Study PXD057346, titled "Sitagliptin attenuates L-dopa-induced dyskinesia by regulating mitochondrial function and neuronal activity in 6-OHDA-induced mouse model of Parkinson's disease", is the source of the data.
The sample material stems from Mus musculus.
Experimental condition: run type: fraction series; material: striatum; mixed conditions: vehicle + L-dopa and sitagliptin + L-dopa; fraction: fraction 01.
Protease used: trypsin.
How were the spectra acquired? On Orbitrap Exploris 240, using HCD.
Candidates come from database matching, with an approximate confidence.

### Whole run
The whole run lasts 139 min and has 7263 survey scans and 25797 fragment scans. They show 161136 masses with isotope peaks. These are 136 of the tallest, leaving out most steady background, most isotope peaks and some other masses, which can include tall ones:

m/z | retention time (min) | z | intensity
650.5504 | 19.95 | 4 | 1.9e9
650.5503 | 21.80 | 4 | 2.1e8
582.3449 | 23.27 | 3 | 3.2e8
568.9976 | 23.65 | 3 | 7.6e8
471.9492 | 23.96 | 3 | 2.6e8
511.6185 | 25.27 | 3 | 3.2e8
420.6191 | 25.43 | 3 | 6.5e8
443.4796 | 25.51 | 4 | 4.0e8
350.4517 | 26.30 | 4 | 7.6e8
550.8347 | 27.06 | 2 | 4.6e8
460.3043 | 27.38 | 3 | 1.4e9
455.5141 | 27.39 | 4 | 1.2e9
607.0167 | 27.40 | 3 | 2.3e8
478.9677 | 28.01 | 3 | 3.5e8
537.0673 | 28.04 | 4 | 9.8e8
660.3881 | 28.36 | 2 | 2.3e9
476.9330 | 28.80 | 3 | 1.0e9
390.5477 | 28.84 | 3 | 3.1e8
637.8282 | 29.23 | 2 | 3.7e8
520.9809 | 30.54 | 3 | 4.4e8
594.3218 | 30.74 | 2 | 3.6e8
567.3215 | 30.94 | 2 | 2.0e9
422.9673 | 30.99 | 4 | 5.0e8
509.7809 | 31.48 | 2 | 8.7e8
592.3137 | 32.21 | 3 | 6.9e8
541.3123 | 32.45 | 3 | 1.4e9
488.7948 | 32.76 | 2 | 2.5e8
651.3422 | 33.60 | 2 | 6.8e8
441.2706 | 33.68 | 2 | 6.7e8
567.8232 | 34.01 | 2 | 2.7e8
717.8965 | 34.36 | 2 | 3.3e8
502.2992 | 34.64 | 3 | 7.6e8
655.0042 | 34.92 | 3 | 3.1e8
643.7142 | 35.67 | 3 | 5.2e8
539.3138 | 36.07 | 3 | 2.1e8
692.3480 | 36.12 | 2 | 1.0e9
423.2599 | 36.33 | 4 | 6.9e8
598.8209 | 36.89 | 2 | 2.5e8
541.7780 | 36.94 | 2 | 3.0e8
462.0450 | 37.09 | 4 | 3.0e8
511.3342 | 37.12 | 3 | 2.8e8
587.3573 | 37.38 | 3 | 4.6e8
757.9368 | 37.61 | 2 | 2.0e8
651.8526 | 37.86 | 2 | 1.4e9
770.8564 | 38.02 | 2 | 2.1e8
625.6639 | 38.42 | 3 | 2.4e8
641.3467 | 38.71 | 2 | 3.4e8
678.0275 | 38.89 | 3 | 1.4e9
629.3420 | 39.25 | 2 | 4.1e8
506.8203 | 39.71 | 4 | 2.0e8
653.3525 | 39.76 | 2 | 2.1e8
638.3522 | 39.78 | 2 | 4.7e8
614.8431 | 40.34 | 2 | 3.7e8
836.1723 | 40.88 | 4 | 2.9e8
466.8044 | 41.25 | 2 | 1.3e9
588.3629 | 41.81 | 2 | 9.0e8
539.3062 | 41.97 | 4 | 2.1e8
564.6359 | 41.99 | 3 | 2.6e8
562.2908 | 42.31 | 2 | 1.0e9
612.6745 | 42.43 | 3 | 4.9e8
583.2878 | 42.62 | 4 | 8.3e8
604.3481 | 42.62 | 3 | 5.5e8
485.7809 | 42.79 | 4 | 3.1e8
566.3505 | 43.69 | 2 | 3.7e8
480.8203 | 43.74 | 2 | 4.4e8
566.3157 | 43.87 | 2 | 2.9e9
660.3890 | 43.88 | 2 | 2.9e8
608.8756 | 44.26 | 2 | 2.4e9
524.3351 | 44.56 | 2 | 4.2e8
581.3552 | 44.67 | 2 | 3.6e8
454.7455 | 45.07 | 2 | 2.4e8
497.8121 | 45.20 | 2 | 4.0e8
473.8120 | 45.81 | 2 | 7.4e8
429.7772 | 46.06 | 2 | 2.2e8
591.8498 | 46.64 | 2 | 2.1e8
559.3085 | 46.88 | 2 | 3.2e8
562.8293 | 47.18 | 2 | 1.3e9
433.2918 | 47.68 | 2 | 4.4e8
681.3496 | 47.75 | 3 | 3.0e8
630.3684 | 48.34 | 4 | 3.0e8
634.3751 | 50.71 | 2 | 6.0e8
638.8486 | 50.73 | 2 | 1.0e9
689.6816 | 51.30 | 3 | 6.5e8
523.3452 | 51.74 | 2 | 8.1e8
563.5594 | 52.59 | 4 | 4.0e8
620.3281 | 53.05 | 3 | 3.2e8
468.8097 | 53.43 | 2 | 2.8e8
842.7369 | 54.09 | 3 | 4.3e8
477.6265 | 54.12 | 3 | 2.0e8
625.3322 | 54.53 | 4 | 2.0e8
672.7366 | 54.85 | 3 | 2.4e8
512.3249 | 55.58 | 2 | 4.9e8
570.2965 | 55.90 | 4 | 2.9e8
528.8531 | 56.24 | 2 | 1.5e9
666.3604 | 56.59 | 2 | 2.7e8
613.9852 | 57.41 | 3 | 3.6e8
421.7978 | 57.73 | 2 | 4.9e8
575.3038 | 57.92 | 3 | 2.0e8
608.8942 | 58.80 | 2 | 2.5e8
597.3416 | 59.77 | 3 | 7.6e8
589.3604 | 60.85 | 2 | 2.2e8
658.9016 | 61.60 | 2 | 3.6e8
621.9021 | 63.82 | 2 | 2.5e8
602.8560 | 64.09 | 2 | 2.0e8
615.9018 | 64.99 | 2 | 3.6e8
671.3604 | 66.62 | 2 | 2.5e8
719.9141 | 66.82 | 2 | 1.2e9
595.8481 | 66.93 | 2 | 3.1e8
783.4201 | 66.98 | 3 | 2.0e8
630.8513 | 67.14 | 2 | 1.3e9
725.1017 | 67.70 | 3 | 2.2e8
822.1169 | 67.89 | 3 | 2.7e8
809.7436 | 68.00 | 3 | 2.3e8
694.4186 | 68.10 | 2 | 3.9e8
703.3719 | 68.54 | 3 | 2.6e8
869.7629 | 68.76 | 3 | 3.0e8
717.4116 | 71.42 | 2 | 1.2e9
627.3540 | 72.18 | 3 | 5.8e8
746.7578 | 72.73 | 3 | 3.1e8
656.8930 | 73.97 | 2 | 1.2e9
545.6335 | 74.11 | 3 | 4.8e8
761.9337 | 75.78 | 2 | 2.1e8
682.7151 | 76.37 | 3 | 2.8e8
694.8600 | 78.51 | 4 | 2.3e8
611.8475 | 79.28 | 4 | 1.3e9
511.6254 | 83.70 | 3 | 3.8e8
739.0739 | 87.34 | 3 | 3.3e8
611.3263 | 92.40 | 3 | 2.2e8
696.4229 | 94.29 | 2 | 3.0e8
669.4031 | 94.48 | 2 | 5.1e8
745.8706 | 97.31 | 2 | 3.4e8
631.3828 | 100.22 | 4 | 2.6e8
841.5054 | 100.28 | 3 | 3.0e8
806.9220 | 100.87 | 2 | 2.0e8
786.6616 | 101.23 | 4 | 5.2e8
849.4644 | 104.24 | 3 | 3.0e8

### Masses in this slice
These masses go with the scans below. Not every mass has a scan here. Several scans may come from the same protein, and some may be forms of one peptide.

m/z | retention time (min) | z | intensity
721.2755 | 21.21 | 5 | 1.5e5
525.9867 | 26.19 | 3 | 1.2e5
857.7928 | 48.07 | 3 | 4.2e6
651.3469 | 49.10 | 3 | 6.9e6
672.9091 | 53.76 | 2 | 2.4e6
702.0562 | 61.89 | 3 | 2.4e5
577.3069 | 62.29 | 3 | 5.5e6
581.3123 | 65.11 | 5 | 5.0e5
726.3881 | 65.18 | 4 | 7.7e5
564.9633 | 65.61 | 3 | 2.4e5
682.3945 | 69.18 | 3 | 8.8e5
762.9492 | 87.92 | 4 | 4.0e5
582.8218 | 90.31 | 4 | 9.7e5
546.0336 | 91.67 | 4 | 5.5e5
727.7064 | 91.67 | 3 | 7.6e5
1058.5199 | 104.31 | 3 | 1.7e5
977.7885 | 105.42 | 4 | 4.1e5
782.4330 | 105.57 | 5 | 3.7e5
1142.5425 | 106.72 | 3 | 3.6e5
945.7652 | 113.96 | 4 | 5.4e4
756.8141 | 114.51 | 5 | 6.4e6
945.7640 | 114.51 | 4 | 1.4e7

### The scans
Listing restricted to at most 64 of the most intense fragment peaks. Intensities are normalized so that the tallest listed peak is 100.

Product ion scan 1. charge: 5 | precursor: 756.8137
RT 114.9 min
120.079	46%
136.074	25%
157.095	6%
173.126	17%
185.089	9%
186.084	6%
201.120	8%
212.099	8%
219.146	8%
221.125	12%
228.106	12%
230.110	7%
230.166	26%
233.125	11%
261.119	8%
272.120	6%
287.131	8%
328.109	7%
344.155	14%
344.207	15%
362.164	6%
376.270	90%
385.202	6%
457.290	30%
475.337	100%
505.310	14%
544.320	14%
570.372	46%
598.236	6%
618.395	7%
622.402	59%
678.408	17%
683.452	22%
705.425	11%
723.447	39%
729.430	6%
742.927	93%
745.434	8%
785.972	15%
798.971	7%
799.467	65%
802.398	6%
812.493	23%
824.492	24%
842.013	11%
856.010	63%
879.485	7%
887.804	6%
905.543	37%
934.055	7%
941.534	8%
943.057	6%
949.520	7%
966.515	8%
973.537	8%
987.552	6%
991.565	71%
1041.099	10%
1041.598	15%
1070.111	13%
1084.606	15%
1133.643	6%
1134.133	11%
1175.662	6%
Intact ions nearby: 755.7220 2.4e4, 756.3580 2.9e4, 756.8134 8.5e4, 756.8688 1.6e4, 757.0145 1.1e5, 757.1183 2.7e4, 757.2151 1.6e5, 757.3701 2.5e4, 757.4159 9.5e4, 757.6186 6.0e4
Call: (tmt)-NIILEEGK(tmt)EILVGDVGQTVDDPYTTFVK(tmt)
Estimated probability: 0.99
Protein: Cofilin-1 (Cfl1, P18760)
Peak labels:
120.079	46% imm. F
136.074	25% imm. Y
157.095	6% int VG
173.126	17% int TV-CO
185.089	9% n/a
186.084	6% int GQ
201.120	8% int TV
212.099	8% int QT-H2O
219.146	8% n/a
221.125	12% n/a
228.106	12% n/a
230.110	7% int QT
230.166	26% cleaved tag
233.125	11% int PY-CO
261.119	8% int PY
272.120	6% int VGD
287.131	8% int GQT
328.109	7% int DDP
344.155	14% int PYT-H2O
344.207	15% b1
362.164	6% int PYT
376.270	90% y1
385.202	6% int LVGD
457.290	30% b2
475.337	100% y2
505.310	14% n/a
544.320	14% int EGK(tmt)
570.372	46% b3
598.236	6% n/a
618.395	7% n/a
622.402	59% y3
678.408	17% b8++
683.452	22% b4
705.425	11% n/a
723.447	39% y4
729.430	6% n/a
742.927	93% b9++
745.434	8% n/a
785.972	15% n/a
798.971	7% n/a
799.467	65% b10++
802.398	6% n/a
812.493	23% b5
824.492	24% y5
842.013	11% n/a
856.010	63% b11++
879.485	7% n/a
887.804	6% n/a
905.543	37% b12++
934.055	7% b13++
941.534	8% b6
943.057	6% n/a
949.520	7% n/a
966.515	8% n/a
973.537	8% n/a
987.552	6% y6
991.565	71% b14++
1041.099	10% b15++
1041.598	15% b15++ iso1
1070.111	13% n/a
1084.606	15% y7
1133.643	6% b17++
1134.133	11% n/a
1175.662	6% n/a

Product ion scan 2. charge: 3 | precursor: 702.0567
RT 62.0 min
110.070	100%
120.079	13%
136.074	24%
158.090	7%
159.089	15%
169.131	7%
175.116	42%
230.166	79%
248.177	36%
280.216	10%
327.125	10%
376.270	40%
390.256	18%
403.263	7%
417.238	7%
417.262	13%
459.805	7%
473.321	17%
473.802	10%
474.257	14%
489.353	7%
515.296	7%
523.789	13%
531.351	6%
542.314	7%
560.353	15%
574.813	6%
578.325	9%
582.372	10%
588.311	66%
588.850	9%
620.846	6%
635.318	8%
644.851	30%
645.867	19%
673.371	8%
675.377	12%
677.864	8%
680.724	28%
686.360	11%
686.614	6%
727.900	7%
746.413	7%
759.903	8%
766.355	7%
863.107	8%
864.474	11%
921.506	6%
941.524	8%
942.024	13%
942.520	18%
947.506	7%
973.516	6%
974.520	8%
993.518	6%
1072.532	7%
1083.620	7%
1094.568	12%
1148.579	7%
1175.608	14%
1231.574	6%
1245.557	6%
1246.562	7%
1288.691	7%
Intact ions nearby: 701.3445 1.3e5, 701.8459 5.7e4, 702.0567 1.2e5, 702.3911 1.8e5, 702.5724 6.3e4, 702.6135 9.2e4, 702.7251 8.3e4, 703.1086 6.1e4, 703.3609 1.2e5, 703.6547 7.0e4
Call: (tmt)-K(tmt)M(ox)YLTENYITVVR
Estimated probability: 0.90
Protein: SLIT and NTRK-like protein 5 (Slitrk5, Q810B7)
Peak labels:
110.070	100% n/a
120.079	13% n/a
136.074	24% imm. Y
158.090	7% y1-NH3
159.089	15% n/a
169.131	7% n/a
175.116	42% y1
230.166	79% cleaved tag
248.177	36% n/a
280.216	10% n/a
327.125	10% n/a
376.270	40% n/a
390.256	18% n/a
403.263	7% n/a
417.238	7% n/a
417.262	13% n/a
459.805	7% n/a
473.321	17% n/a
473.802	10% n/a
474.257	14% n/a
489.353	7% n/a
515.296	7% n/a
523.789	13% n/a
531.351	6% n/a
542.314	7% n/a
560.353	15% n/a
574.813	6% n/a
578.325	9% n/a
582.372	10% n/a
588.311	66% n/a
588.850	9% n/a
620.846	6% b6++
635.318	8% n/a
644.851	30% n/a
645.867	19% n/a
673.371	8% n/a
675.377	12% n/a
677.864	8% b7++
680.724	28% precursor-CH4SO+++
686.360	11% n/a
686.614	6% n/a
727.900	7% n/a
746.413	7% n/a
759.903	8% n/a
766.355	7% n/a
863.107	8% n/a
864.474	11% y7
921.506	6% n/a
941.524	8% n/a
942.024	13% n/a
942.520	18% n/a
947.506	7% n/a
973.516	6% n/a
974.520	8% n/a
993.518	6% y8
1072.532	7% n/a
1083.620	7% n/a
1094.568	12% y9
1148.579	7% n/a
1175.608	14% n/a
1231.574	6% n/a
1245.557	6% n/a
1246.562	7% n/a
1288.691	7% n/a

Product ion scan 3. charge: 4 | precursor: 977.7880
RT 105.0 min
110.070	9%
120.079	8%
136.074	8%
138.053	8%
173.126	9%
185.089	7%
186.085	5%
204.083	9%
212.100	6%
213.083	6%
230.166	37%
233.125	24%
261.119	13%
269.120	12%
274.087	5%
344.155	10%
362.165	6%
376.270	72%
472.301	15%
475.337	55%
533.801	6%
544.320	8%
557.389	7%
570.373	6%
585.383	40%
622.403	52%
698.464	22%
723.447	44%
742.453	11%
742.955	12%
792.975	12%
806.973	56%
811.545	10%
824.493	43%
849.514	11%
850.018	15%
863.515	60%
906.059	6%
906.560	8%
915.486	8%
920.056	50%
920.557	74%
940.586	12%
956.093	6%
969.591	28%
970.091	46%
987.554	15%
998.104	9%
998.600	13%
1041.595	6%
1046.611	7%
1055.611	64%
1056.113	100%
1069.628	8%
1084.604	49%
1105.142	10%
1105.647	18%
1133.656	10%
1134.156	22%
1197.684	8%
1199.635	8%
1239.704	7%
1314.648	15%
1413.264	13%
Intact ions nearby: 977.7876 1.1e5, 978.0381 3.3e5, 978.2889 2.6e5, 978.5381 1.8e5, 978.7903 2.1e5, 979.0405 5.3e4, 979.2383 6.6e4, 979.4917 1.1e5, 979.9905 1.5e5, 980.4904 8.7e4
Against scan 1, this peptide measures about 128.09 Da heavier. Recurring here: scan 1's y1, y2, y3, y4, y5, y6 and y7. Shifted by that mass: scan 1's b1 to 472.30 (b2 here), b2 to 585.38 (b3 here), b3 to 698.46 (b4 here), b4 to 811.55 (b5 here), b5 to 940.59 (b6 here).
Call: (tmt)-KNIILEEGK(tmt)EILVGDVGQTVDDPYTTFVK(tmt)
Estimated probability: 0.70
Alternative assignments: K(tmt)NIILEEGK(tmt)EILVGDVGQTVDDPYTTFVK(tmt) (prob. 0.30)
Protein: Cofilin-1 (Cfl1, P18760)
Peak labels, taking the likeliest candidate:
110.070	9% n/a
120.079	8% imm. F
136.074	8% imm. Y
138.053	8% n/a
173.126	9% n/a
185.089	7% int DP-CO
186.085	5% int GQ
204.083	9% n/a
212.100	6% n/a
213.083	6% int DP
230.166	37% cleaved tag
233.125	24% int PY-CO
261.119	13% int PY
269.120	12% n/a
274.087	5% n/a
344.155	10% int PYT-H2O
362.165	6% int PYT
376.270	72% y1
472.301	15% b2
475.337	55% y2
533.801	6% y7-H2O++
544.320	8% int EGK(tmt)
557.389	7% a3
570.373	6% n/a
585.383	40% b3
622.403	52% y3
698.464	22% b4
723.447	44% y4
742.453	11% b9++
742.955	12% b9++ iso1
792.975	12% n/a
806.973	56% b10++
811.545	10% b5
824.493	43% y5
849.514	11% n/a
850.018	15% n/a
863.515	60% b11++
906.059	6% n/a
906.560	8% n/a
915.486	8% n/a
920.056	50% b12++
920.557	74% b12++ iso1
940.586	12% b6
956.093	6% n/a
969.591	28% b13++
970.091	46% b13++ iso1
987.554	15% y6
998.104	9% b14++
998.600	13% b14++ iso1
1041.595	6% n/a
1046.611	7% b15-H2O++
1055.611	64% b15++
1056.113	100% b15++ iso1
1069.628	8% b7
1084.604	49% y7
1105.142	10% b16++
1105.647	18% b16++ iso1
1133.656	10% b17++
1134.156	22% b17++ iso1
1197.684	8% b18++
1199.635	8% y8
1239.704	7% b19-NH3++
1314.648	15% y9
1413.264	13% n/a

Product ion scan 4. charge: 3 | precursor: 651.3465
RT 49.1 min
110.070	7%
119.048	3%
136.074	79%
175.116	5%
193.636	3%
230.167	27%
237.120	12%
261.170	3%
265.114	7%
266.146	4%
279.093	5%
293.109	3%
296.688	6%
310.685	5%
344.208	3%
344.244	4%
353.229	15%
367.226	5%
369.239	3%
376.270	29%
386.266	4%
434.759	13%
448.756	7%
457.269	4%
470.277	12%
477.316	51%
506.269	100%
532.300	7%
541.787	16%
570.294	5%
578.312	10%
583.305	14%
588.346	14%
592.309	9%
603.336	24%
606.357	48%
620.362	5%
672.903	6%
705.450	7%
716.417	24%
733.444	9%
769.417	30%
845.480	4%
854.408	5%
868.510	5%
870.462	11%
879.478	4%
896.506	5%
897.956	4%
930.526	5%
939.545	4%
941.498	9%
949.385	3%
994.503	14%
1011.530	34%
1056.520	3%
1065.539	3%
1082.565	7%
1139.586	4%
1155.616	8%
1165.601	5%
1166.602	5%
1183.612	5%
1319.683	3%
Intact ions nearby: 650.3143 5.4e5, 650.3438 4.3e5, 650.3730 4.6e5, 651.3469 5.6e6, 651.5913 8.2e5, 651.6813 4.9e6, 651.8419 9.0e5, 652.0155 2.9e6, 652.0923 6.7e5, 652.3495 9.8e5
Call: (tmt)-RYALYDATYETK(tmt)
Estimated probability: 0.99
Protein: Cofilin-1 (Cfl1, P18760) (or a close relative)
Peak labels:
110.070	7% n/a
119.048	3% n/a
136.074	79% imm. Y
175.116	5% n/a
193.636	3% b1++
230.167	27% cleaved tag
237.120	12% int TY-CO
261.170	3% n/a
265.114	7% int TY
266.146	4% n/a
279.093	5% int YD
293.109	3% int YE
296.688	6% n/a
310.685	5% b3++
344.208	3% n/a
344.244	4% n/a
353.229	15% n/a
367.226	5% b4++
369.239	3% n/a
376.270	29% y1
386.266	4% b1
434.759	13% n/a
448.756	7% b5++
457.269	4% n/a
470.277	12% n/a
477.316	51% y2
506.269	100% b6++
532.300	7% b2-NH3
541.787	16% b7++
570.294	5% n/a
578.312	10% n/a
583.305	14% b8-H2O++
588.346	14% y3-H2O
592.309	9% b8++
603.336	24% b3-NH3
606.357	48% y3
620.362	5% b3
672.903	6% n/a
705.450	7% a4
716.417	24% b4-NH3
733.444	9% b4
769.417	30% y4
845.480	4% n/a
854.408	5% n/a
868.510	5% a5
870.462	11% y5
879.478	4% b5-NH3
896.506	5% b5
897.956	4% n/a
930.526	5% n/a
939.545	4% n/a
941.498	9% y6
949.385	3% n/a
994.503	14% b6-NH3
1011.530	34% b6
1056.520	3% y7
1065.539	3% b7-NH3
1082.565	7% b7
1139.586	4% n/a
1155.616	8% a8
1165.601	5% b8-H2O
1166.602	5% b8-H2O iso1
1183.612	5% b8
1319.683	3% n/a

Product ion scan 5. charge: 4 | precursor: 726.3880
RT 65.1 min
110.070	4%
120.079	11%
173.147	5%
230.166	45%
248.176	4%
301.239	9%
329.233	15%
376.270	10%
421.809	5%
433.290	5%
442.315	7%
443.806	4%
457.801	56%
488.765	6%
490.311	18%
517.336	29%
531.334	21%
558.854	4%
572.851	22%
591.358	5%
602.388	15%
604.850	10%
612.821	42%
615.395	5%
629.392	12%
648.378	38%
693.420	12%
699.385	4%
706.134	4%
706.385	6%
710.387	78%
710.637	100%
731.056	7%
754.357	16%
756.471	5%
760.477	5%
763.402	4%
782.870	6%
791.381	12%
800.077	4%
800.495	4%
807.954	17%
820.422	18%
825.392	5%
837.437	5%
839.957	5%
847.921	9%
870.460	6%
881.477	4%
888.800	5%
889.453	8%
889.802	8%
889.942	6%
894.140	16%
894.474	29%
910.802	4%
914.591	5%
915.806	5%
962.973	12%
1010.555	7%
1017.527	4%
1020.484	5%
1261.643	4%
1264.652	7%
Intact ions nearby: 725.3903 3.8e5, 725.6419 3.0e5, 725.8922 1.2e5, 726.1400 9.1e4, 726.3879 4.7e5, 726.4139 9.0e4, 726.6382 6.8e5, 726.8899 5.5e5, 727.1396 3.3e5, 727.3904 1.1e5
Call: (tmt)-VIK(tmt)DFM(ox)IQGGDFTRGDGTGGK(tmt)
Estimated probability: 0.99
Protein: Peptidyl-prolyl cis-trans isomerase B (Ppib, P24369)
Peak labels:
110.070	4% n/a
120.079	11% imm. F
173.147	5% n/a
230.166	45% cleaved tag
248.176	4% n/a
301.239	9% a1
329.233	15% b1
376.270	10% y1
421.809	5% n/a
433.290	5% y2
442.315	7% b2
443.806	4% n/a
457.801	56% b4++
488.765	6% y8++
490.311	18% y3
517.336	29% n/a
531.334	21% b5++
558.854	4% n/a
572.851	22% n/a
591.358	5% y4
602.388	15% n/a
604.850	10% b6++
612.821	42% y10++
615.395	5% n/a
629.392	12% n/a
648.378	38% y5
693.420	12% n/a
699.385	4% n/a
706.134	4% n/a
706.385	6% n/a
710.387	78% precursor-CH4SO++++
710.637	100% precursor-CH4SO++++ iso1
731.056	7% n/a
754.357	16% n/a
756.471	5% n/a
760.477	5% n/a
763.402	4% y6
782.870	6% y14-NH3++
791.381	12% y14++
800.077	4% n/a
800.495	4% n/a
807.954	17% n/a
820.422	18% y7
825.392	5% n/a
837.437	5% n/a
839.957	5% b11++
847.921	9% y15++
870.460	6% n/a
881.477	4% n/a
888.800	5% n/a
889.453	8% n/a
889.802	8% n/a
889.942	6% n/a
894.140	16% n/a
894.474	29% n/a
910.802	4% n/a
914.591	5% b4
915.806	5% n/a
962.973	12% n/a
1010.555	7% n/a
1017.527	4% n/a
1020.484	5% n/a
1261.643	4% n/a
1264.652	7% n/a

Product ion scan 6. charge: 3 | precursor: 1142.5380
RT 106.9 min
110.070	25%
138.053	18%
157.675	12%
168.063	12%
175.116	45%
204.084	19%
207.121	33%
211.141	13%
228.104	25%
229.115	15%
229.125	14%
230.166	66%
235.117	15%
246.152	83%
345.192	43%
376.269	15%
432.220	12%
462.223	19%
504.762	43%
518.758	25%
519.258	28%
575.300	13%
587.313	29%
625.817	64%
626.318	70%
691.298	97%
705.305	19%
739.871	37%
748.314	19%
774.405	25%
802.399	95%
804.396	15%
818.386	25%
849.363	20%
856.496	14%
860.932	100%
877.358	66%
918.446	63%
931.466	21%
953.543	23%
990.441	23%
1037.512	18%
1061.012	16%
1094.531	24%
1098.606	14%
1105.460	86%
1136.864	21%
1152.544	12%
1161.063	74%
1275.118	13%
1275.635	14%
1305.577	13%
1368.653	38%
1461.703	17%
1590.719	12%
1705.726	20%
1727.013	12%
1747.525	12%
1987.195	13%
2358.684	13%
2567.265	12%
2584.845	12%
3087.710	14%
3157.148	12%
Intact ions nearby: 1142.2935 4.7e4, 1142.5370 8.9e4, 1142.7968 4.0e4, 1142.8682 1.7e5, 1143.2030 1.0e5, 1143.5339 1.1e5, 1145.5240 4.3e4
Call: (tmt)-DSSGDGELDLSGIDDLEIDRYILNESEAR
Estimated probability: 0.99
Protein: Transcription factor IIIB 90 kDa subunit (Brf1, Q8CFK2)
Peak labels:
110.070	25% n/a
138.053	18% n/a
157.675	12% n/a
168.063	12% n/a
175.116	45% y1
204.084	19% n/a
207.121	33% n/a
211.141	13% n/a
228.104	25% n/a
229.115	15% int LD
229.125	14% y2-NH3
230.166	66% cleaved tag
235.117	15% n/a
246.152	83% y2
345.192	43% b1
376.269	15% n/a
432.220	12% b2
462.223	19% y4
504.762	43% n/a
518.758	25% n/a
519.258	28% b3
575.300	13% n/a
587.313	29% n/a
625.817	64% y10++
626.318	70% y10++ iso1
691.298	97% b5
705.305	19% y6
739.871	37% y12++
748.314	19% b6
774.405	25% n/a
802.399	95% n/a
804.396	15% y13++
818.386	25% y7
849.363	20% a7
856.496	14% n/a
860.932	100% y14++
877.358	66% b7
918.446	63% y15++
931.466	21% y8
953.543	23% n/a
990.441	23% b8
1037.512	18% n/a
1061.012	16% y18++
1094.531	24% y9
1098.606	14% n/a
1105.460	86% b9
1136.864	21% precursor-NH3+++
1152.544	12% y20-NH3++
1161.063	74% y20++
1275.118	13% y22++
1275.635	14% n/a
1305.577	13% b11
1368.653	38% n/a
1461.703	17% y12-NH3
1590.719	12% b14
1705.726	20% b15
1727.013	12% n/a
1747.525	12% n/a
1987.195	13% n/a
2358.684	13% n/a
2567.265	12% n/a
2584.845	12% n/a
3087.710	14% n/a
3157.148	12% n/a

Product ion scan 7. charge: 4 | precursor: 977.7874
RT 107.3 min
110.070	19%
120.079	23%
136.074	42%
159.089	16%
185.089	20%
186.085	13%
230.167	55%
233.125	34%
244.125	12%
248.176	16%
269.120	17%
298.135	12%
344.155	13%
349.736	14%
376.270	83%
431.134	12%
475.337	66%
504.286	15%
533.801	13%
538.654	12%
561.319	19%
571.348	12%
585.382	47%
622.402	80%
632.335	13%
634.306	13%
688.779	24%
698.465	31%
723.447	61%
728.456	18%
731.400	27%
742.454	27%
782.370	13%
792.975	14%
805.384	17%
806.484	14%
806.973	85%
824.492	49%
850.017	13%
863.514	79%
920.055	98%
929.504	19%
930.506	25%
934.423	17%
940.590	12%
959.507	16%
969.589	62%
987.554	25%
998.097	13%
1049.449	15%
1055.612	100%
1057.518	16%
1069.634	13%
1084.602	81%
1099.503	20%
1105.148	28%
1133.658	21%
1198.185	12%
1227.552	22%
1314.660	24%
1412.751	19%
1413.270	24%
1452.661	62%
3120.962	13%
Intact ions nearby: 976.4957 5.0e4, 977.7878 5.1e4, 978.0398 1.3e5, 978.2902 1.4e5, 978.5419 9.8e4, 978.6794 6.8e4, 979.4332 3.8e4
Against scan 1, the neutral mass is about 128.09 Da heavier. Shared peaks include that scan's y1, y2, y3, y4, y5, y6 and y7. Shifted by that mass, divided by the ion's charge: that scan's b2 to 585.38 (b3 here), b3 to 698.47 (b4 here), b5 to 940.59 (b6 here), b6 to 1069.63 (b7 here), b8++ to 742.45 (b9++ here).
Call: (tmt)-KNIILEEGK(tmt)EILVGDVGQTVDDPYTTFVK(tmt)
Estimated probability: 0.90
Alternative assignments: K(tmt)NIILEEGK(tmt)EILVGDVGQTVDDPYTTFVK(tmt) (prob. 0.05)
Protein: Cofilin-1 (Cfl1, P18760)
Peak labels, taking the likeliest candidate:
110.070	19% n/a
120.079	23% imm. F
136.074	42% imm. Y
159.089	16% n/a
185.089	20% n/a
186.085	13% int GQ
230.167	55% cleaved tag
233.125	34% n/a
244.125	12% n/a
248.176	16% n/a
269.120	17% n/a
298.135	12% n/a
344.155	13% n/a
349.736	14% b4++
376.270	83% y1
431.134	12% n/a
475.337	66% y2
504.286	15% n/a
533.801	13% y7-H2O++
538.654	12% n/a
561.319	19% n/a
571.348	12% n/a
585.382	47% b3
622.402	80% y3
632.335	13% n/a
634.306	13% n/a
688.779	24% n/a
698.465	31% b4
723.447	61% y4
728.456	18% n/a
731.400	27% n/a
742.454	27% b9++
782.370	13% n/a
792.975	14% n/a
805.384	17% n/a
806.484	14% y5-H2O
806.973	85% b10++
824.492	49% y5
850.017	13% n/a
863.514	79% b11++
920.055	98% b12++
929.504	19% n/a
930.506	25% n/a
934.423	17% n/a
940.590	12% b6
959.507	16% n/a
969.589	62% b13++
987.554	25% y6
998.097	13% b14++
1049.449	15% n/a
1055.612	100% b15++
1057.518	16% n/a
1069.634	13% b7
1084.602	81% y7
1099.503	20% n/a
1105.148	28% b16++
1133.658	21% b17++
1198.185	12% n/a
1227.552	22% n/a
1314.660	24% y9
1412.751	19% n/a
1413.270	24% n/a
1452.661	62% n/a
3120.962	13% n/a

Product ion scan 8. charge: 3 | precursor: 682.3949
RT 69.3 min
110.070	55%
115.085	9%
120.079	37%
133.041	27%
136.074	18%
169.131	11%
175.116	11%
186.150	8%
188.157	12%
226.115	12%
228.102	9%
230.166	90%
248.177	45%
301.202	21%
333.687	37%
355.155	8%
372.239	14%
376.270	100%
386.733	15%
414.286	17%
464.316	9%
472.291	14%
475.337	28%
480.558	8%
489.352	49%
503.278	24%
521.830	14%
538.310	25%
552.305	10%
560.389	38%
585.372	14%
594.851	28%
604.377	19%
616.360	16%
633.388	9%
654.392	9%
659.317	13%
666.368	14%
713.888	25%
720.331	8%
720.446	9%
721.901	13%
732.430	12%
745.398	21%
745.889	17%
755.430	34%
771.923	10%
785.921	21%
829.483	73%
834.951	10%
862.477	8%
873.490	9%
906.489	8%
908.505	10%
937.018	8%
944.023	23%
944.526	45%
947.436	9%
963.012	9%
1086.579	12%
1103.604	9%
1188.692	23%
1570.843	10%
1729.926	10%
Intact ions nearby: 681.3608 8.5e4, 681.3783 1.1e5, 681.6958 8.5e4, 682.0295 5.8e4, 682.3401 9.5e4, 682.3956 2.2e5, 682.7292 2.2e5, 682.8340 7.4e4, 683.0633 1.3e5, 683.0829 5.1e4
Call: (tmt)-AAMLRPSFIPQEVK(tmt)
Estimated probability: 0.99
Protein: Ataxin-1-like (Atxn1l, P0C7T6)
Peak labels:
110.070	55% n/a
115.085	9% n/a
120.079	37% imm. F
133.041	27% n/a
136.074	18% n/a
169.131	11% n/a
175.116	11% n/a
186.150	8% n/a
188.157	12% n/a
226.115	12% n/a
228.102	9% n/a
230.166	90% cleaved tag
248.177	45% n/a
301.202	21% b1
333.687	37% n/a
355.155	8% int PQE
372.239	14% b2
376.270	100% y1
386.733	15% b5++
414.286	17% n/a
464.316	9% n/a
472.291	14% n/a
475.337	28% y2
480.558	8% n/a
489.352	49% n/a
503.278	24% b3
521.830	14% n/a
538.310	25% n/a
552.305	10% b8++
560.389	38% n/a
585.372	14% n/a
594.851	28% n/a
604.377	19% y3
616.360	16% b4
633.388	9% n/a
654.392	9% n/a
659.317	13% n/a
666.368	14% n/a
713.888	25% n/a
720.331	8% n/a
720.446	9% n/a
721.901	13% n/a
732.430	12% y4
745.398	21% n/a
745.889	17% n/a
755.430	34% b5-NH3
771.923	10% n/a
785.921	21% b12++
829.483	73% y5
834.951	10% n/a
862.477	8% n/a
873.490	9% n/a
906.489	8% n/a
908.505	10% n/a
937.018	8% n/a
944.023	23% n/a
944.526	45% n/a
947.436	9% n/a
963.012	9% n/a
1086.579	12% b8-NH3
1103.604	9% b8
1188.692	23% n/a
1570.843	10% b12
1729.926	10% n/a

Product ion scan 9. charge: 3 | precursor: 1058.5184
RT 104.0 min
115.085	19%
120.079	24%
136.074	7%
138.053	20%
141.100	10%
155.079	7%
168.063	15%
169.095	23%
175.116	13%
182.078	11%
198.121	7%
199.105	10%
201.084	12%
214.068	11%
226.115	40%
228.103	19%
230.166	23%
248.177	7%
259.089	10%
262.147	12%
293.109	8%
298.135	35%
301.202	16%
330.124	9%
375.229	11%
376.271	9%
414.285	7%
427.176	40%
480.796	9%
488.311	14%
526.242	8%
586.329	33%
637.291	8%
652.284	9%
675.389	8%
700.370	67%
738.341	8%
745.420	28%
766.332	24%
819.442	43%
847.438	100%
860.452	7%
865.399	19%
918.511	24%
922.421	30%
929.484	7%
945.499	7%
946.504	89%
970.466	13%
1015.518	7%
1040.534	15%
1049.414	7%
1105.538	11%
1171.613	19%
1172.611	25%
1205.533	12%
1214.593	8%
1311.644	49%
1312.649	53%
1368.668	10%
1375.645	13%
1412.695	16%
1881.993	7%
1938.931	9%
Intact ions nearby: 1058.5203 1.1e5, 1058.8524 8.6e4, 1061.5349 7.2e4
Call: (tmt)-ALGDNFVPQPAEEVTPSSPM(ox)DAWILSR selected as M+1
Estimated probability: 0.95
Protein: Valine--tRNA ligase, mitochondrial (Vars2, Q3U2A8)
Peak labels:
115.085	19% n/a
120.079	24% imm. F
136.074	7% n/a
138.053	20% n/a
141.100	10% n/a
155.079	7% n/a
168.063	15% n/a
169.095	23% n/a
175.116	13% y1
182.078	11% n/a
198.121	7% n/a
199.105	10% n/a
201.084	12% n/a
214.068	11% n/a
226.115	40% n/a
228.103	19% n/a
230.166	23% cleaved tag
248.177	7% n/a
259.089	10% n/a
262.147	12% y2
293.109	8% n/a
298.135	35% int PAE
301.202	16% b1
330.124	9% int AEE
375.229	11% y3
376.271	9% n/a
414.285	7% b2
427.176	40% int PAEE
480.796	9% n/a
488.311	14% y4
526.242	8% int PAEEV
586.329	33% b4
637.291	8% n/a
652.284	9% int PQPAEE
675.389	8% n/a
700.370	67% b5
738.341	8% n/a
745.420	28% y6
766.332	24% n/a
819.442	43% a6
847.438	100% b6
860.452	7% y7
865.399	19% n/a
918.511	24% a7
922.421	30% n/a
929.484	7% b7-NH3
945.499	7% n/a
946.504	89% b7
970.466	13% n/a
1015.518	7% n/a
1040.534	15% y9-CH4SO
1049.414	7% n/a
1105.538	11% n/a
1171.613	19% b9
1172.611	25% b9 iso1
1205.533	12% n/a
1214.593	8% y11-CH4SO
1311.644	49% y12-CH4SO
1312.649	53% y12-CH4SO iso1
1368.668	10% n/a
1375.645	13% y12
1412.695	16% y13-CH4SO
1881.993	7% n/a
1938.931	9% n/a

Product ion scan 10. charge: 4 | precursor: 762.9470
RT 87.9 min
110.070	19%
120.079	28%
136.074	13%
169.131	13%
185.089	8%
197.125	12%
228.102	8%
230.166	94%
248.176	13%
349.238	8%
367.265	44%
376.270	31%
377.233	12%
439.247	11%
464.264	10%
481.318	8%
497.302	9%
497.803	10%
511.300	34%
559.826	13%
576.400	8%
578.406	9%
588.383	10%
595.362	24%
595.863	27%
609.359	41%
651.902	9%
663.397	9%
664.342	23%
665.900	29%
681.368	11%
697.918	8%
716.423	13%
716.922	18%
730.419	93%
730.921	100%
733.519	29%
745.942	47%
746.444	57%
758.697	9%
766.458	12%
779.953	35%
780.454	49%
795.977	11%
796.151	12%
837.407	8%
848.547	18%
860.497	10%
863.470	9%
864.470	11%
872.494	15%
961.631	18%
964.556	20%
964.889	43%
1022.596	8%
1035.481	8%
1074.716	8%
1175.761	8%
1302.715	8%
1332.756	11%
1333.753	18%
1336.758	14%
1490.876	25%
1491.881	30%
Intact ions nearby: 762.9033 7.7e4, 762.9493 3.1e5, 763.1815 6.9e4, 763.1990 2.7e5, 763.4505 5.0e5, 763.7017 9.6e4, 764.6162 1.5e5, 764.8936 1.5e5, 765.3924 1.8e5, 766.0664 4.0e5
Call: (tmt)-FSAEK(tmt)PVIEVPSMTILDK(tmt)K(tmt)
Estimated probability: 0.99
Protein: Volume-regulated anion channel subunit LRRC8D (Lrrc8d, Q8BGR2)
Peak labels:
110.070	19% n/a
120.079	28% imm. F
136.074	13% n/a
169.131	13% int PV-CO
185.089	8% int PS
197.125	12% int PV
228.102	8% n/a
230.166	94% cleaved tag
248.176	13% n/a
349.238	8% a1
367.265	44% y2++
376.270	31% y1
377.233	12% b1
439.247	11% int PVIE
464.264	10% b2
481.318	8% y4++
497.302	9% n/a
497.803	10% n/a
511.300	34% b5++
559.826	13% b6++
576.400	8% n/a
578.406	9% n/a
588.383	10% y6++
595.362	24% n/a
595.863	27% n/a
609.359	41% b7++
651.902	9% n/a
663.397	9% n/a
664.342	23% b4
665.900	29% b8++
681.368	11% n/a
697.918	8% n/a
716.423	13% n/a
716.922	18% n/a
730.419	93% b9++
730.921	100% b9++ iso1
733.519	29% y2
745.942	47% y9++
746.444	57% y9++ iso1
758.697	9% precursor-NH3++++
766.458	12% n/a
779.953	35% b10++
780.454	49% b10++ iso1
795.977	11% n/a
796.151	12% n/a
837.407	8% n/a
848.547	18% y3
860.497	10% n/a
863.470	9% n/a
864.470	11% n/a
872.494	15% n/a
961.631	18% y4
964.556	20% n/a
964.889	43% n/a
1022.596	8% n/a
1035.481	8% n/a
1074.716	8% y5
1175.761	8% y6
1302.715	8% n/a
1332.756	11% n/a
1333.753	18% n/a
1336.758	14% n/a
1490.876	25% y9
1491.881	30% y9 iso1

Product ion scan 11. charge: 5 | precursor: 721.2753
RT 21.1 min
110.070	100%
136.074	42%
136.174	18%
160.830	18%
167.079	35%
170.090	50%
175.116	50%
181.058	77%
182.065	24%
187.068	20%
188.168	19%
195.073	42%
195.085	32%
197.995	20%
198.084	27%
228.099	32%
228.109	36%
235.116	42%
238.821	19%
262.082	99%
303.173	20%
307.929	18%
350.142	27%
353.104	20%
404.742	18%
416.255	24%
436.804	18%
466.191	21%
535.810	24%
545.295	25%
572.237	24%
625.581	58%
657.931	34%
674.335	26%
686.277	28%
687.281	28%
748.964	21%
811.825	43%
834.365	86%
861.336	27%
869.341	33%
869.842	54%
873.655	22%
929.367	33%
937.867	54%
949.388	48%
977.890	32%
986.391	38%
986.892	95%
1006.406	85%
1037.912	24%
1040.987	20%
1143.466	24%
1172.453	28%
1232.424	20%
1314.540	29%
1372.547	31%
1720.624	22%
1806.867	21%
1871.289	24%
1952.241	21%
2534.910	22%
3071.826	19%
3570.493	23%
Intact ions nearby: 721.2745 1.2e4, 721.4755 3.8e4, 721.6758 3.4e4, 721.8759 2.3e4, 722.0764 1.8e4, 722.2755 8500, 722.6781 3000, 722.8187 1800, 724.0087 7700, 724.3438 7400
Call: not identified

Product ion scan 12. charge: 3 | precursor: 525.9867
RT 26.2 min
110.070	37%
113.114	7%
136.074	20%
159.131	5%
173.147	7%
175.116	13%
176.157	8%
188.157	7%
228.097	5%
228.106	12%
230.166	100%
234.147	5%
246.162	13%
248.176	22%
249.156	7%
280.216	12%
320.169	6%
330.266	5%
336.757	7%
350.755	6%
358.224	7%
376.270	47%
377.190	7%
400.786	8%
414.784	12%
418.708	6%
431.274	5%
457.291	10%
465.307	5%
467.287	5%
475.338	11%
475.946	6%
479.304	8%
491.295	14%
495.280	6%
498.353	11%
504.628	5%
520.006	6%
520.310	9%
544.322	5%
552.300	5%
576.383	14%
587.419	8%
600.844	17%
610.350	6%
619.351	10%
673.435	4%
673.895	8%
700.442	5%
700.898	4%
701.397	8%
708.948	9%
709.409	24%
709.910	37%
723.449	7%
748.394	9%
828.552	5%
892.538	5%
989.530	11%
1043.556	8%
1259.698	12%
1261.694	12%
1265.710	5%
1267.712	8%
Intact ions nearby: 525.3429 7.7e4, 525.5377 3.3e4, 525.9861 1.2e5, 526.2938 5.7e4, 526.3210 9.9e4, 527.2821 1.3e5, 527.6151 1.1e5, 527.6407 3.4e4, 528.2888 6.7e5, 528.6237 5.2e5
Call: (tmt)-K(tmt)LQEQDK(tmt)
Estimated probability: 0.99
Protein: Sperm-associated antigen 7 (Spag7, Q7TNE3)
Peak labels:
110.070	37% n/a
113.114	7% n/a
136.074	20% n/a
159.131	5% n/a
173.147	7% n/a
175.116	13% n/a
176.157	8% n/a
188.157	7% n/a
228.097	5% n/a
228.106	12% n/a
230.166	100% cleaved tag
234.147	5% n/a
246.162	13% n/a
248.176	22% n/a
249.156	7% n/a
280.216	12% n/a
320.169	6% n/a
330.266	5% n/a
336.757	7% n/a
350.755	6% b2++
358.224	7% n/a
376.270	47% y1
377.190	7% n/a
400.786	8% n/a
414.784	12% b3++
418.708	6% n/a
431.274	5% n/a
457.291	10% n/a
465.307	5% n/a
467.287	5% n/a
475.338	11% n/a
475.946	6% n/a
479.304	8% b4++
491.295	14% y2
495.280	6% n/a
498.353	11% n/a
504.628	5% n/a
520.006	6% n/a
520.310	9% precursor-NH3+++
544.322	5% n/a
552.300	5% n/a
576.383	14% n/a
587.419	8% b1
600.844	17% b6++
610.350	6% n/a
619.351	10% y3
673.435	4% n/a
673.895	8% n/a
700.442	5% n/a
700.898	4% n/a
701.397	8% n/a
708.948	9% n/a
709.409	24% n/a
709.910	37% n/a
723.449	7% n/a
748.394	9% y4
828.552	5% b3
892.538	5% n/a
989.530	11% y6
1043.556	8% n/a
1259.698	12% n/a
1261.694	12% n/a
1265.710	5% n/a
1267.712	8% n/a

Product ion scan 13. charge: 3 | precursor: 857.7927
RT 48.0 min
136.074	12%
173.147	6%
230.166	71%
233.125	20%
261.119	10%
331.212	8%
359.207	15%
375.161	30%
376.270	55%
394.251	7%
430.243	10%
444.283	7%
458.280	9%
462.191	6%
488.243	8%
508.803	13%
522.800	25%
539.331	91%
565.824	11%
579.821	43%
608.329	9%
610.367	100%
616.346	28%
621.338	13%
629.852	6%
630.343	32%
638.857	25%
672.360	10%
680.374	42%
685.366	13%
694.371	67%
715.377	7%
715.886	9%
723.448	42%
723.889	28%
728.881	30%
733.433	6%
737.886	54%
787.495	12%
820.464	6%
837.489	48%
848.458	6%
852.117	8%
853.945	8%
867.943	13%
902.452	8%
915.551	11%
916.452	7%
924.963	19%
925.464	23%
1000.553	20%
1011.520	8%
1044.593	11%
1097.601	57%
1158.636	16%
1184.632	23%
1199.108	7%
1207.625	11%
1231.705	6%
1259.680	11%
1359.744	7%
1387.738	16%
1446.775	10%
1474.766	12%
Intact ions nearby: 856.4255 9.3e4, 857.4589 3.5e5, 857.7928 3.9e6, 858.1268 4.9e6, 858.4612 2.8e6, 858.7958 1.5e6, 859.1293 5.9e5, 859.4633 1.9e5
Call: (tmt)-EAK(tmt)QENTQSPYNLAYK(tmt)
Estimated probability: 0.99
Protein: Renin receptor (Atp6ap2, Q9CYN9)
Peak labels:
136.074	12% imm. Y
173.147	6% n/a
230.166	71% cleaved tag
233.125	20% int PY-CO
261.119	10% int PY
331.212	8% a1
359.207	15% b1
375.161	30% int PYN
376.270	55% y1
394.251	7% b3++
430.243	10% b2
444.283	7% n/a
458.280	9% b4++
462.191	6% int SPYN
488.243	8% int PYNL
508.803	13% n/a
522.800	25% b5++
539.331	91% y2
565.824	11% n/a
579.821	43% b6++
608.329	9% n/a
610.367	100% y3
616.346	28% n/a
621.338	13% b7-H2O++
629.852	6% n/a
630.343	32% b7++
638.857	25% n/a
672.360	10% n/a
680.374	42% n/a
685.366	13% b8-H2O++
694.371	67% b8++
715.377	7% n/a
715.886	9% n/a
723.448	42% y4
723.889	28% n/a
728.881	30% b9-H2O++
733.433	6% n/a
737.886	54% b9++
787.495	12% b3
820.464	6% y5-NH3
837.489	48% y5
848.458	6% n/a
852.117	8% precursor-NH3+++
853.945	8% n/a
867.943	13% b11++
902.452	8% n/a
915.551	11% b4
916.452	7% b12-NH3++
924.963	19% b12++
925.464	23% b12++ iso1
1000.553	20% y6
1011.520	8% n/a
1044.593	11% b5
1097.601	57% y7
1158.636	16% b6
1184.632	23% y8
1199.108	7% n/a
1207.625	11% n/a
1231.705	6% n/a
1259.680	11% b7
1359.744	7% a8
1387.738	16% b8
1446.775	10% a9
1474.766	12% b9

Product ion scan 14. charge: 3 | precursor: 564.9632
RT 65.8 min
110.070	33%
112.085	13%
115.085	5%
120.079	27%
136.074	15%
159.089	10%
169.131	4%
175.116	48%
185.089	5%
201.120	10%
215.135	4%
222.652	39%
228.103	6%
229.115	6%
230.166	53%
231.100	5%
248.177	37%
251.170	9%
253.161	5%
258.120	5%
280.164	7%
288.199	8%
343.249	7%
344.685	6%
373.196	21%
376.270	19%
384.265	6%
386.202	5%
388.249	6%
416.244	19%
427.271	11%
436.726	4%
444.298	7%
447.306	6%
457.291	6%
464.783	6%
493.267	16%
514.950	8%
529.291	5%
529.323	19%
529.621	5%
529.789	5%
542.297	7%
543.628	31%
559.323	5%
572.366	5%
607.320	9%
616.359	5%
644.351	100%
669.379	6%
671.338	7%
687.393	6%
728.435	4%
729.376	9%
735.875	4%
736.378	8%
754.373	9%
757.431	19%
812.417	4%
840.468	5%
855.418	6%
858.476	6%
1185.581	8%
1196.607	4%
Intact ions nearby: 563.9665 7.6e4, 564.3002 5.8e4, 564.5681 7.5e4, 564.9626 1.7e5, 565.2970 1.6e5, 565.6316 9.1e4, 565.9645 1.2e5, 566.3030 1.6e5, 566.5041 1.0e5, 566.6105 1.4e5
Call: (tmt)-WIDLTM(ox)EDIRR
Estimated probability: 0.99
Protein: Phosphatidylinositol transfer protein beta isoform (Pitpnb, P53811)
Peak labels:
110.070	33% n/a
112.085	13% imm. R-NH3
115.085	5% n/a
120.079	27% n/a
136.074	15% n/a
159.089	10% imm. W
169.131	4% n/a
175.116	48% y1
185.089	5% n/a
201.120	10% n/a
215.135	4% n/a
222.652	39% y3++
228.103	6% n/a
229.115	6% n/a
230.166	53% cleaved tag
231.100	5% n/a
248.177	37% n/a
251.170	9% n/a
253.161	5% n/a
258.120	5% n/a
280.164	7% y4++
288.199	8% n/a
343.249	7% n/a
344.685	6% y5++
373.196	21% n/a
376.270	19% n/a
384.265	6% n/a
386.202	5% n/a
388.249	6% a1
416.244	19% b1
427.271	11% y3-NH3
436.726	4% n/a
444.298	7% y3
447.306	6% n/a
457.291	6% n/a
464.783	6% n/a
493.267	16% n/a
514.950	8% n/a
529.291	5% n/a
529.323	19% b2
529.621	5% n/a
529.789	5% n/a
542.297	7% y4-NH3
543.628	31% precursor-CH4SO+++
559.323	5% y4
572.366	5% n/a
607.320	9% n/a
616.359	5% a3
644.351	100% b3
669.379	6% n/a
671.338	7% y5-NH3
687.393	6% n/a
728.435	4% n/a
729.376	9% n/a
735.875	4% n/a
736.378	8% n/a
754.373	9% n/a
757.431	19% b4
812.417	4% n/a
840.468	5% b5-H2O
855.418	6% n/a
858.476	6% b5
1185.581	8% b8-CH4SO
1196.607	4% n/a

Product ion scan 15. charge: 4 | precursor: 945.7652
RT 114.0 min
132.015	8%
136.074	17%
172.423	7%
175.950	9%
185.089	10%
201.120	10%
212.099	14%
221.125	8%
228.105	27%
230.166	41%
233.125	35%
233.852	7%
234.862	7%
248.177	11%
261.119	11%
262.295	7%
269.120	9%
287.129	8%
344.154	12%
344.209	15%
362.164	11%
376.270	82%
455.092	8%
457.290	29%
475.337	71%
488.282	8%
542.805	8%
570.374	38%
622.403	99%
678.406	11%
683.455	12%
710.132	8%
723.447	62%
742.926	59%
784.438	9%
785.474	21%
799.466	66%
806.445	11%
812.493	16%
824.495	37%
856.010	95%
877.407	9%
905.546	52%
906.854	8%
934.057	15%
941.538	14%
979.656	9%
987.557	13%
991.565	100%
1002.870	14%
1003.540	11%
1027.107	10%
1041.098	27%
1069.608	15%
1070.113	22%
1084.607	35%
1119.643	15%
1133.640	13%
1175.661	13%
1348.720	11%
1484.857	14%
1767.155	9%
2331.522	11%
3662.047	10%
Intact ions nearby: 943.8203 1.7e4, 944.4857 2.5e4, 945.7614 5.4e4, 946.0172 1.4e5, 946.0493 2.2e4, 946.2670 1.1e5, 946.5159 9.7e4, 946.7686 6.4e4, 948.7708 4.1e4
The same neutral mass as scan 1, at another charge. Shared peaks include scan 1's b17++, y1, y2, y3, y4, y5, y6 and y7.
Call: (tmt)-NIILEEGK(tmt)EILVGDVGQTVDDPYTTFVK(tmt)
Estimated probability: 0.99
Protein: Cofilin-1 (Cfl1, P18760)
Peak labels:
132.015	8% n/a
136.074	17% imm. Y
172.423	7% n/a
175.950	9% n/a
185.089	10% n/a
201.120	10% int TV
212.099	14% n/a
221.125	8% n/a
228.105	27% n/a
230.166	41% cleaved tag
233.125	35% int PY-CO
233.852	7% n/a
234.862	7% n/a
248.177	11% n/a
261.119	11% int PY
262.295	7% n/a
269.120	9% int GQT-H2O
287.129	8% int GQT
344.154	12% int PYT-H2O
344.209	15% b1
362.164	11% int PYT
376.270	82% y1
455.092	8% n/a
457.290	29% b2
475.337	71% y2
488.282	8% n/a
542.805	8% y7++
570.374	38% b3
622.403	99% y3
678.406	11% b8++
683.455	12% b4
710.132	8% n/a
723.447	62% y4
742.926	59% b9++
784.438	9% n/a
785.474	21% n/a
799.466	66% b10++
806.445	11% n/a
812.493	16% b5
824.495	37% y5
856.010	95% b11++
877.407	9% n/a
905.546	52% b12++
906.854	8% n/a
934.057	15% b13++
941.538	14% b6
979.656	9% n/a
987.557	13% y6
991.565	100% b14++
1002.870	14% n/a
1003.540	11% n/a
1027.107	10% n/a
1041.098	27% b15++
1069.608	15% b16++
1070.113	22% b16++ iso1
1084.607	35% y7
1119.643	15% n/a
1133.640	13% b17++
1175.661	13% b18-NH3++
1348.720	11% b21++
1484.857	14% b9
1767.155	9% n/a
2331.522	11% n/a
3662.047	10% n/a

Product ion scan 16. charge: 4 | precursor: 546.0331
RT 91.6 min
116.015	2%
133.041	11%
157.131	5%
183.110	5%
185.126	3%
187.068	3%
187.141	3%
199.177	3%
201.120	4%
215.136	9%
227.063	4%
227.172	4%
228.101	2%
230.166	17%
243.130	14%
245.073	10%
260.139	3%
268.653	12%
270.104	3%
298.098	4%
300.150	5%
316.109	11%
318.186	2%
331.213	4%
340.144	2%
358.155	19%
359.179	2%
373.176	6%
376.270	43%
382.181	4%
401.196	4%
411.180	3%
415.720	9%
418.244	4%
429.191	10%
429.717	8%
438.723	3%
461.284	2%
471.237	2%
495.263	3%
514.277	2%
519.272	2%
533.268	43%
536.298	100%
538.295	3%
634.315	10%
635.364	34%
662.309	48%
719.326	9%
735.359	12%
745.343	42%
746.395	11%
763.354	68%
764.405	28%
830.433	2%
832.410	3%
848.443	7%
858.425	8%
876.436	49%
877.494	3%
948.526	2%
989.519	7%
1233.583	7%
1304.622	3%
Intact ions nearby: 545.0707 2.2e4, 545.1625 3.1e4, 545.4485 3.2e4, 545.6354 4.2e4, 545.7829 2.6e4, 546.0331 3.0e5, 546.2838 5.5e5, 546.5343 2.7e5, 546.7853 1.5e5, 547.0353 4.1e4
Call: (tmt)-TSDETLLEDAIEVC(cam)K(tmt)
Estimated probability: 0.99
Protein: Ubiquitin carboxyl-terminal hydrolase isozyme L3 (Uchl3, Q9JKB1)
Peak labels:
116.015	2% n/a
133.041	11% imm. C(cam)
157.131	5% int AI-CO
183.110	5% n/a
185.126	3% int AI
187.068	3% int DA
187.141	3% int TL-CO
199.177	3% int LL-CO
201.120	4% n/a
215.136	9% int TL
227.063	4% int DE-H2O
227.172	4% int LL
228.101	2% n/a
230.166	17% cleaved tag
243.130	14% int LE
245.073	10% int DE
260.139	3% y2-NH3++
268.653	12% y2++
270.104	3% n/a
298.098	4% int EDA-H2O
300.150	5% int DAI
316.109	11% int EDA
318.186	2% y3++
331.213	4% b1
340.144	2% int LED-H2O
358.155	19% int LED
359.179	2% n/a
373.176	6% n/a
376.270	43% y1
382.181	4% n/a
401.196	4% n/a
411.180	3% n/a
415.720	9% n/a
418.244	4% b2
429.191	10% int LEDA
429.717	8% n/a
438.723	3% n/a
461.284	2% n/a
471.237	2% int LLED
495.263	3% n/a
514.277	2% n/a
519.272	2% y2-NH3
533.268	43% b3
536.298	100% y2
538.295	3% n/a
634.315	10% a4
635.364	34% y3
662.309	48% b4
719.326	9% n/a
735.359	12% a5
745.343	42% b5-H2O
746.395	11% y4-H2O
763.354	68% b5
764.405	28% y4
830.433	2% n/a
832.410	3% n/a
848.443	7% a6
858.425	8% b6-H2O
876.436	49% b6
877.494	3% y5
948.526	2% y6
989.519	7% b7
1233.583	7% b9
1304.622	3% b10

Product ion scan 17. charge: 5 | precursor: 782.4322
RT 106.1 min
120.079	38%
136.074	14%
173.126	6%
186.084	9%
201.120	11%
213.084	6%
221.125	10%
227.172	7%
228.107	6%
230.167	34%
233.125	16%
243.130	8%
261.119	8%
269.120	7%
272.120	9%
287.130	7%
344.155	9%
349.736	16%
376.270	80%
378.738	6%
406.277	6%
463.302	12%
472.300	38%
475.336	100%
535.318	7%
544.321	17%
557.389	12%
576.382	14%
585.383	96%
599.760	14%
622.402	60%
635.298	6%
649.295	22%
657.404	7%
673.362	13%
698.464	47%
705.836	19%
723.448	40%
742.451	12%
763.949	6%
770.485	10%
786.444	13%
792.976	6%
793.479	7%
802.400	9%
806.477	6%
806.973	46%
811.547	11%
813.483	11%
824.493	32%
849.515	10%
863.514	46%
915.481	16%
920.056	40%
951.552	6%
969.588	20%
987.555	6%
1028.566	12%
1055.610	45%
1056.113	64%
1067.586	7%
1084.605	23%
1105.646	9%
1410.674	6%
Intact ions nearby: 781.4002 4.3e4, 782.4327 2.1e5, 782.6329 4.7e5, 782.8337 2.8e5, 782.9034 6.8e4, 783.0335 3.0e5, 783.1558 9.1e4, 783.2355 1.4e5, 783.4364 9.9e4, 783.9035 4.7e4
Same neutral mass as scan 7, at another charge. Shared peaks include that scan's b15++, y1, y2, y3, y4, y5, y6 and y7.
Call: (tmt)-KNIILEEGK(tmt)EILVGDVGQTVDDPYTTFVK(tmt)
Estimated probability: 0.75
Alternative assignments: K(tmt)NIILEEGK(tmt)EILVGDVGQTVDDPYTTFVK(tmt) (prob. 0.20)
Protein: Cofilin-1 (Cfl1, P18760)
Peak labels, taking the likeliest candidate:
120.079	38% imm. F
136.074	14% imm. Y
173.126	6% int TV-CO
186.084	9% int GQ
201.120	11% int TV
213.084	6% int DP
221.125	10% n/a
227.172	7% int II
228.107	6% n/a
230.167	34% cleaved tag
233.125	16% int PY-CO
243.130	8% int LE
261.119	8% int PY
269.120	7% int GQT-H2O
272.120	9% int VGD
287.130	7% int GQT
344.155	9% n/a
349.736	16% b4++
376.270	80% y1
378.738	6% n/a
406.277	6% b5++
463.302	12% n/a
472.300	38% b2
475.336	100% y2
535.318	7% b7++
544.321	17% int EGK(tmt)
557.389	12% a3
576.382	14% n/a
585.383	96% b3
599.760	14% n/a
622.402	60% y3
635.298	6% n/a
649.295	22% n/a
657.404	7% int GK(tmt)EI
673.362	13% int EEGK(tmt)
698.464	47% b4
705.836	19% n/a
723.448	40% y4
742.451	12% b9++
763.949	6% n/a
770.485	10% n/a
786.444	13% n/a
792.976	6% n/a
793.479	7% n/a
802.400	9% n/a
806.477	6% y5-H2O
806.973	46% b10++
811.547	11% b5
813.483	11% n/a
824.493	32% y5
849.515	10% n/a
863.514	46% b11++
915.481	16% n/a
920.056	40% b12++
951.552	6% n/a
969.588	20% b13++
987.555	6% y6
1028.566	12% n/a
1055.610	45% b15++
1056.113	64% b15++ iso1
1067.586	7% y7-NH3
1084.605	23% y7
1105.646	9% n/a
1410.674	6% n/a

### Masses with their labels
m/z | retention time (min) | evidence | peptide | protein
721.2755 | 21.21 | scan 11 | unassigned | -
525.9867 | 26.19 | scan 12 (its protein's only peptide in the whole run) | (tmt)-K(tmt)LQEQDK(tmt) | Spag7 (rests on one peptide)
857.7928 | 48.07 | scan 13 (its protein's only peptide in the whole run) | (tmt)-EAK(tmt)QENTQSPYNLAYK(tmt) | Atp6ap2 (rests on one peptide)
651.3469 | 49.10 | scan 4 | (tmt)-RYALYDATYETK(tmt) | Cfl1 (or a close relative)
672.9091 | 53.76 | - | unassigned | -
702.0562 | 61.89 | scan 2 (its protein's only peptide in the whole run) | (tmt)-K(tmt)M(ox)YLTENYITVVR | Slitrk5 (rests on one peptide)
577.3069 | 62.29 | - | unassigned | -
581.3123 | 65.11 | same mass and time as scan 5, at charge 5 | (tmt)-VIK(tmt)DFM(ox)IQGGDFTRGDGTGGK(tmt) | Ppib
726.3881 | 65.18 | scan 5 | (tmt)-VIK(tmt)DFM(ox)IQGGDFTRGDGTGGK(tmt) | Ppib
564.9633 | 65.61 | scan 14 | (tmt)-WIDLTM(ox)EDIRR | Pitpnb
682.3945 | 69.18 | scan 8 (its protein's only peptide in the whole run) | (tmt)-AAMLRPSFIPQEVK(tmt) | Atxn1l (rests on one peptide)
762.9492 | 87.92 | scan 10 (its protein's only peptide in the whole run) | (tmt)-FSAEK(tmt)PVIEVPSMTILDK(tmt)K(tmt) | Lrrc8d (rests on one peptide)
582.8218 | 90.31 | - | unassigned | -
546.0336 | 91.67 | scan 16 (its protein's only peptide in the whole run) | (tmt)-TSDETLLEDAIEVC(cam)K(tmt) | Uchl3 (rests on one peptide)
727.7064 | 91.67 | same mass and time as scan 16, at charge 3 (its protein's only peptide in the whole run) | (tmt)-TSDETLLEDAIEVC(cam)K(tmt) | Uchl3 (rests on one peptide)
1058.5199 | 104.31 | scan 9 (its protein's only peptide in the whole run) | (tmt)-ALGDNFVPQPAEEVTPSSPM(ox)DAWILSR selected as M+1 | Vars2 (rests on one peptide)
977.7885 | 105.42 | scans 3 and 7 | (tmt)-KNIILEEGK(tmt)EILVGDVGQTVDDPYTTFVK(tmt) (site uncertain) | Cfl1
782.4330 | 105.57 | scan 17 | (tmt)-KNIILEEGK(tmt)EILVGDVGQTVDDPYTTFVK(tmt) (site uncertain) | Cfl1
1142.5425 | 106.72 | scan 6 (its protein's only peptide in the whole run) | (tmt)-DSSGDGELDLSGIDDLEIDRYILNESEAR | Brf1 (rests on one peptide)
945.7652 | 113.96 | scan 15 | (tmt)-NIILEEGK(tmt)EILVGDVGQTVDDPYTTFVK(tmt) | Cfl1
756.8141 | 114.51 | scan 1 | (tmt)-NIILEEGK(tmt)EILVGDVGQTVDDPYTTFVK(tmt) | Cfl1
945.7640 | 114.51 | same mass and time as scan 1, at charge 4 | (tmt)-NIILEEGK(tmt)EILVGDVGQTVDDPYTTFVK(tmt) | Cfl1

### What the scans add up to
- Scans 1, 3, 4, 7, 15 and 17: 3 peptides of Cofilin-1 (Cfl1, P18760). These scans cover residues 45-73 and 81-92 of its 166 residues. 1 of the peptides could also come from a close relative.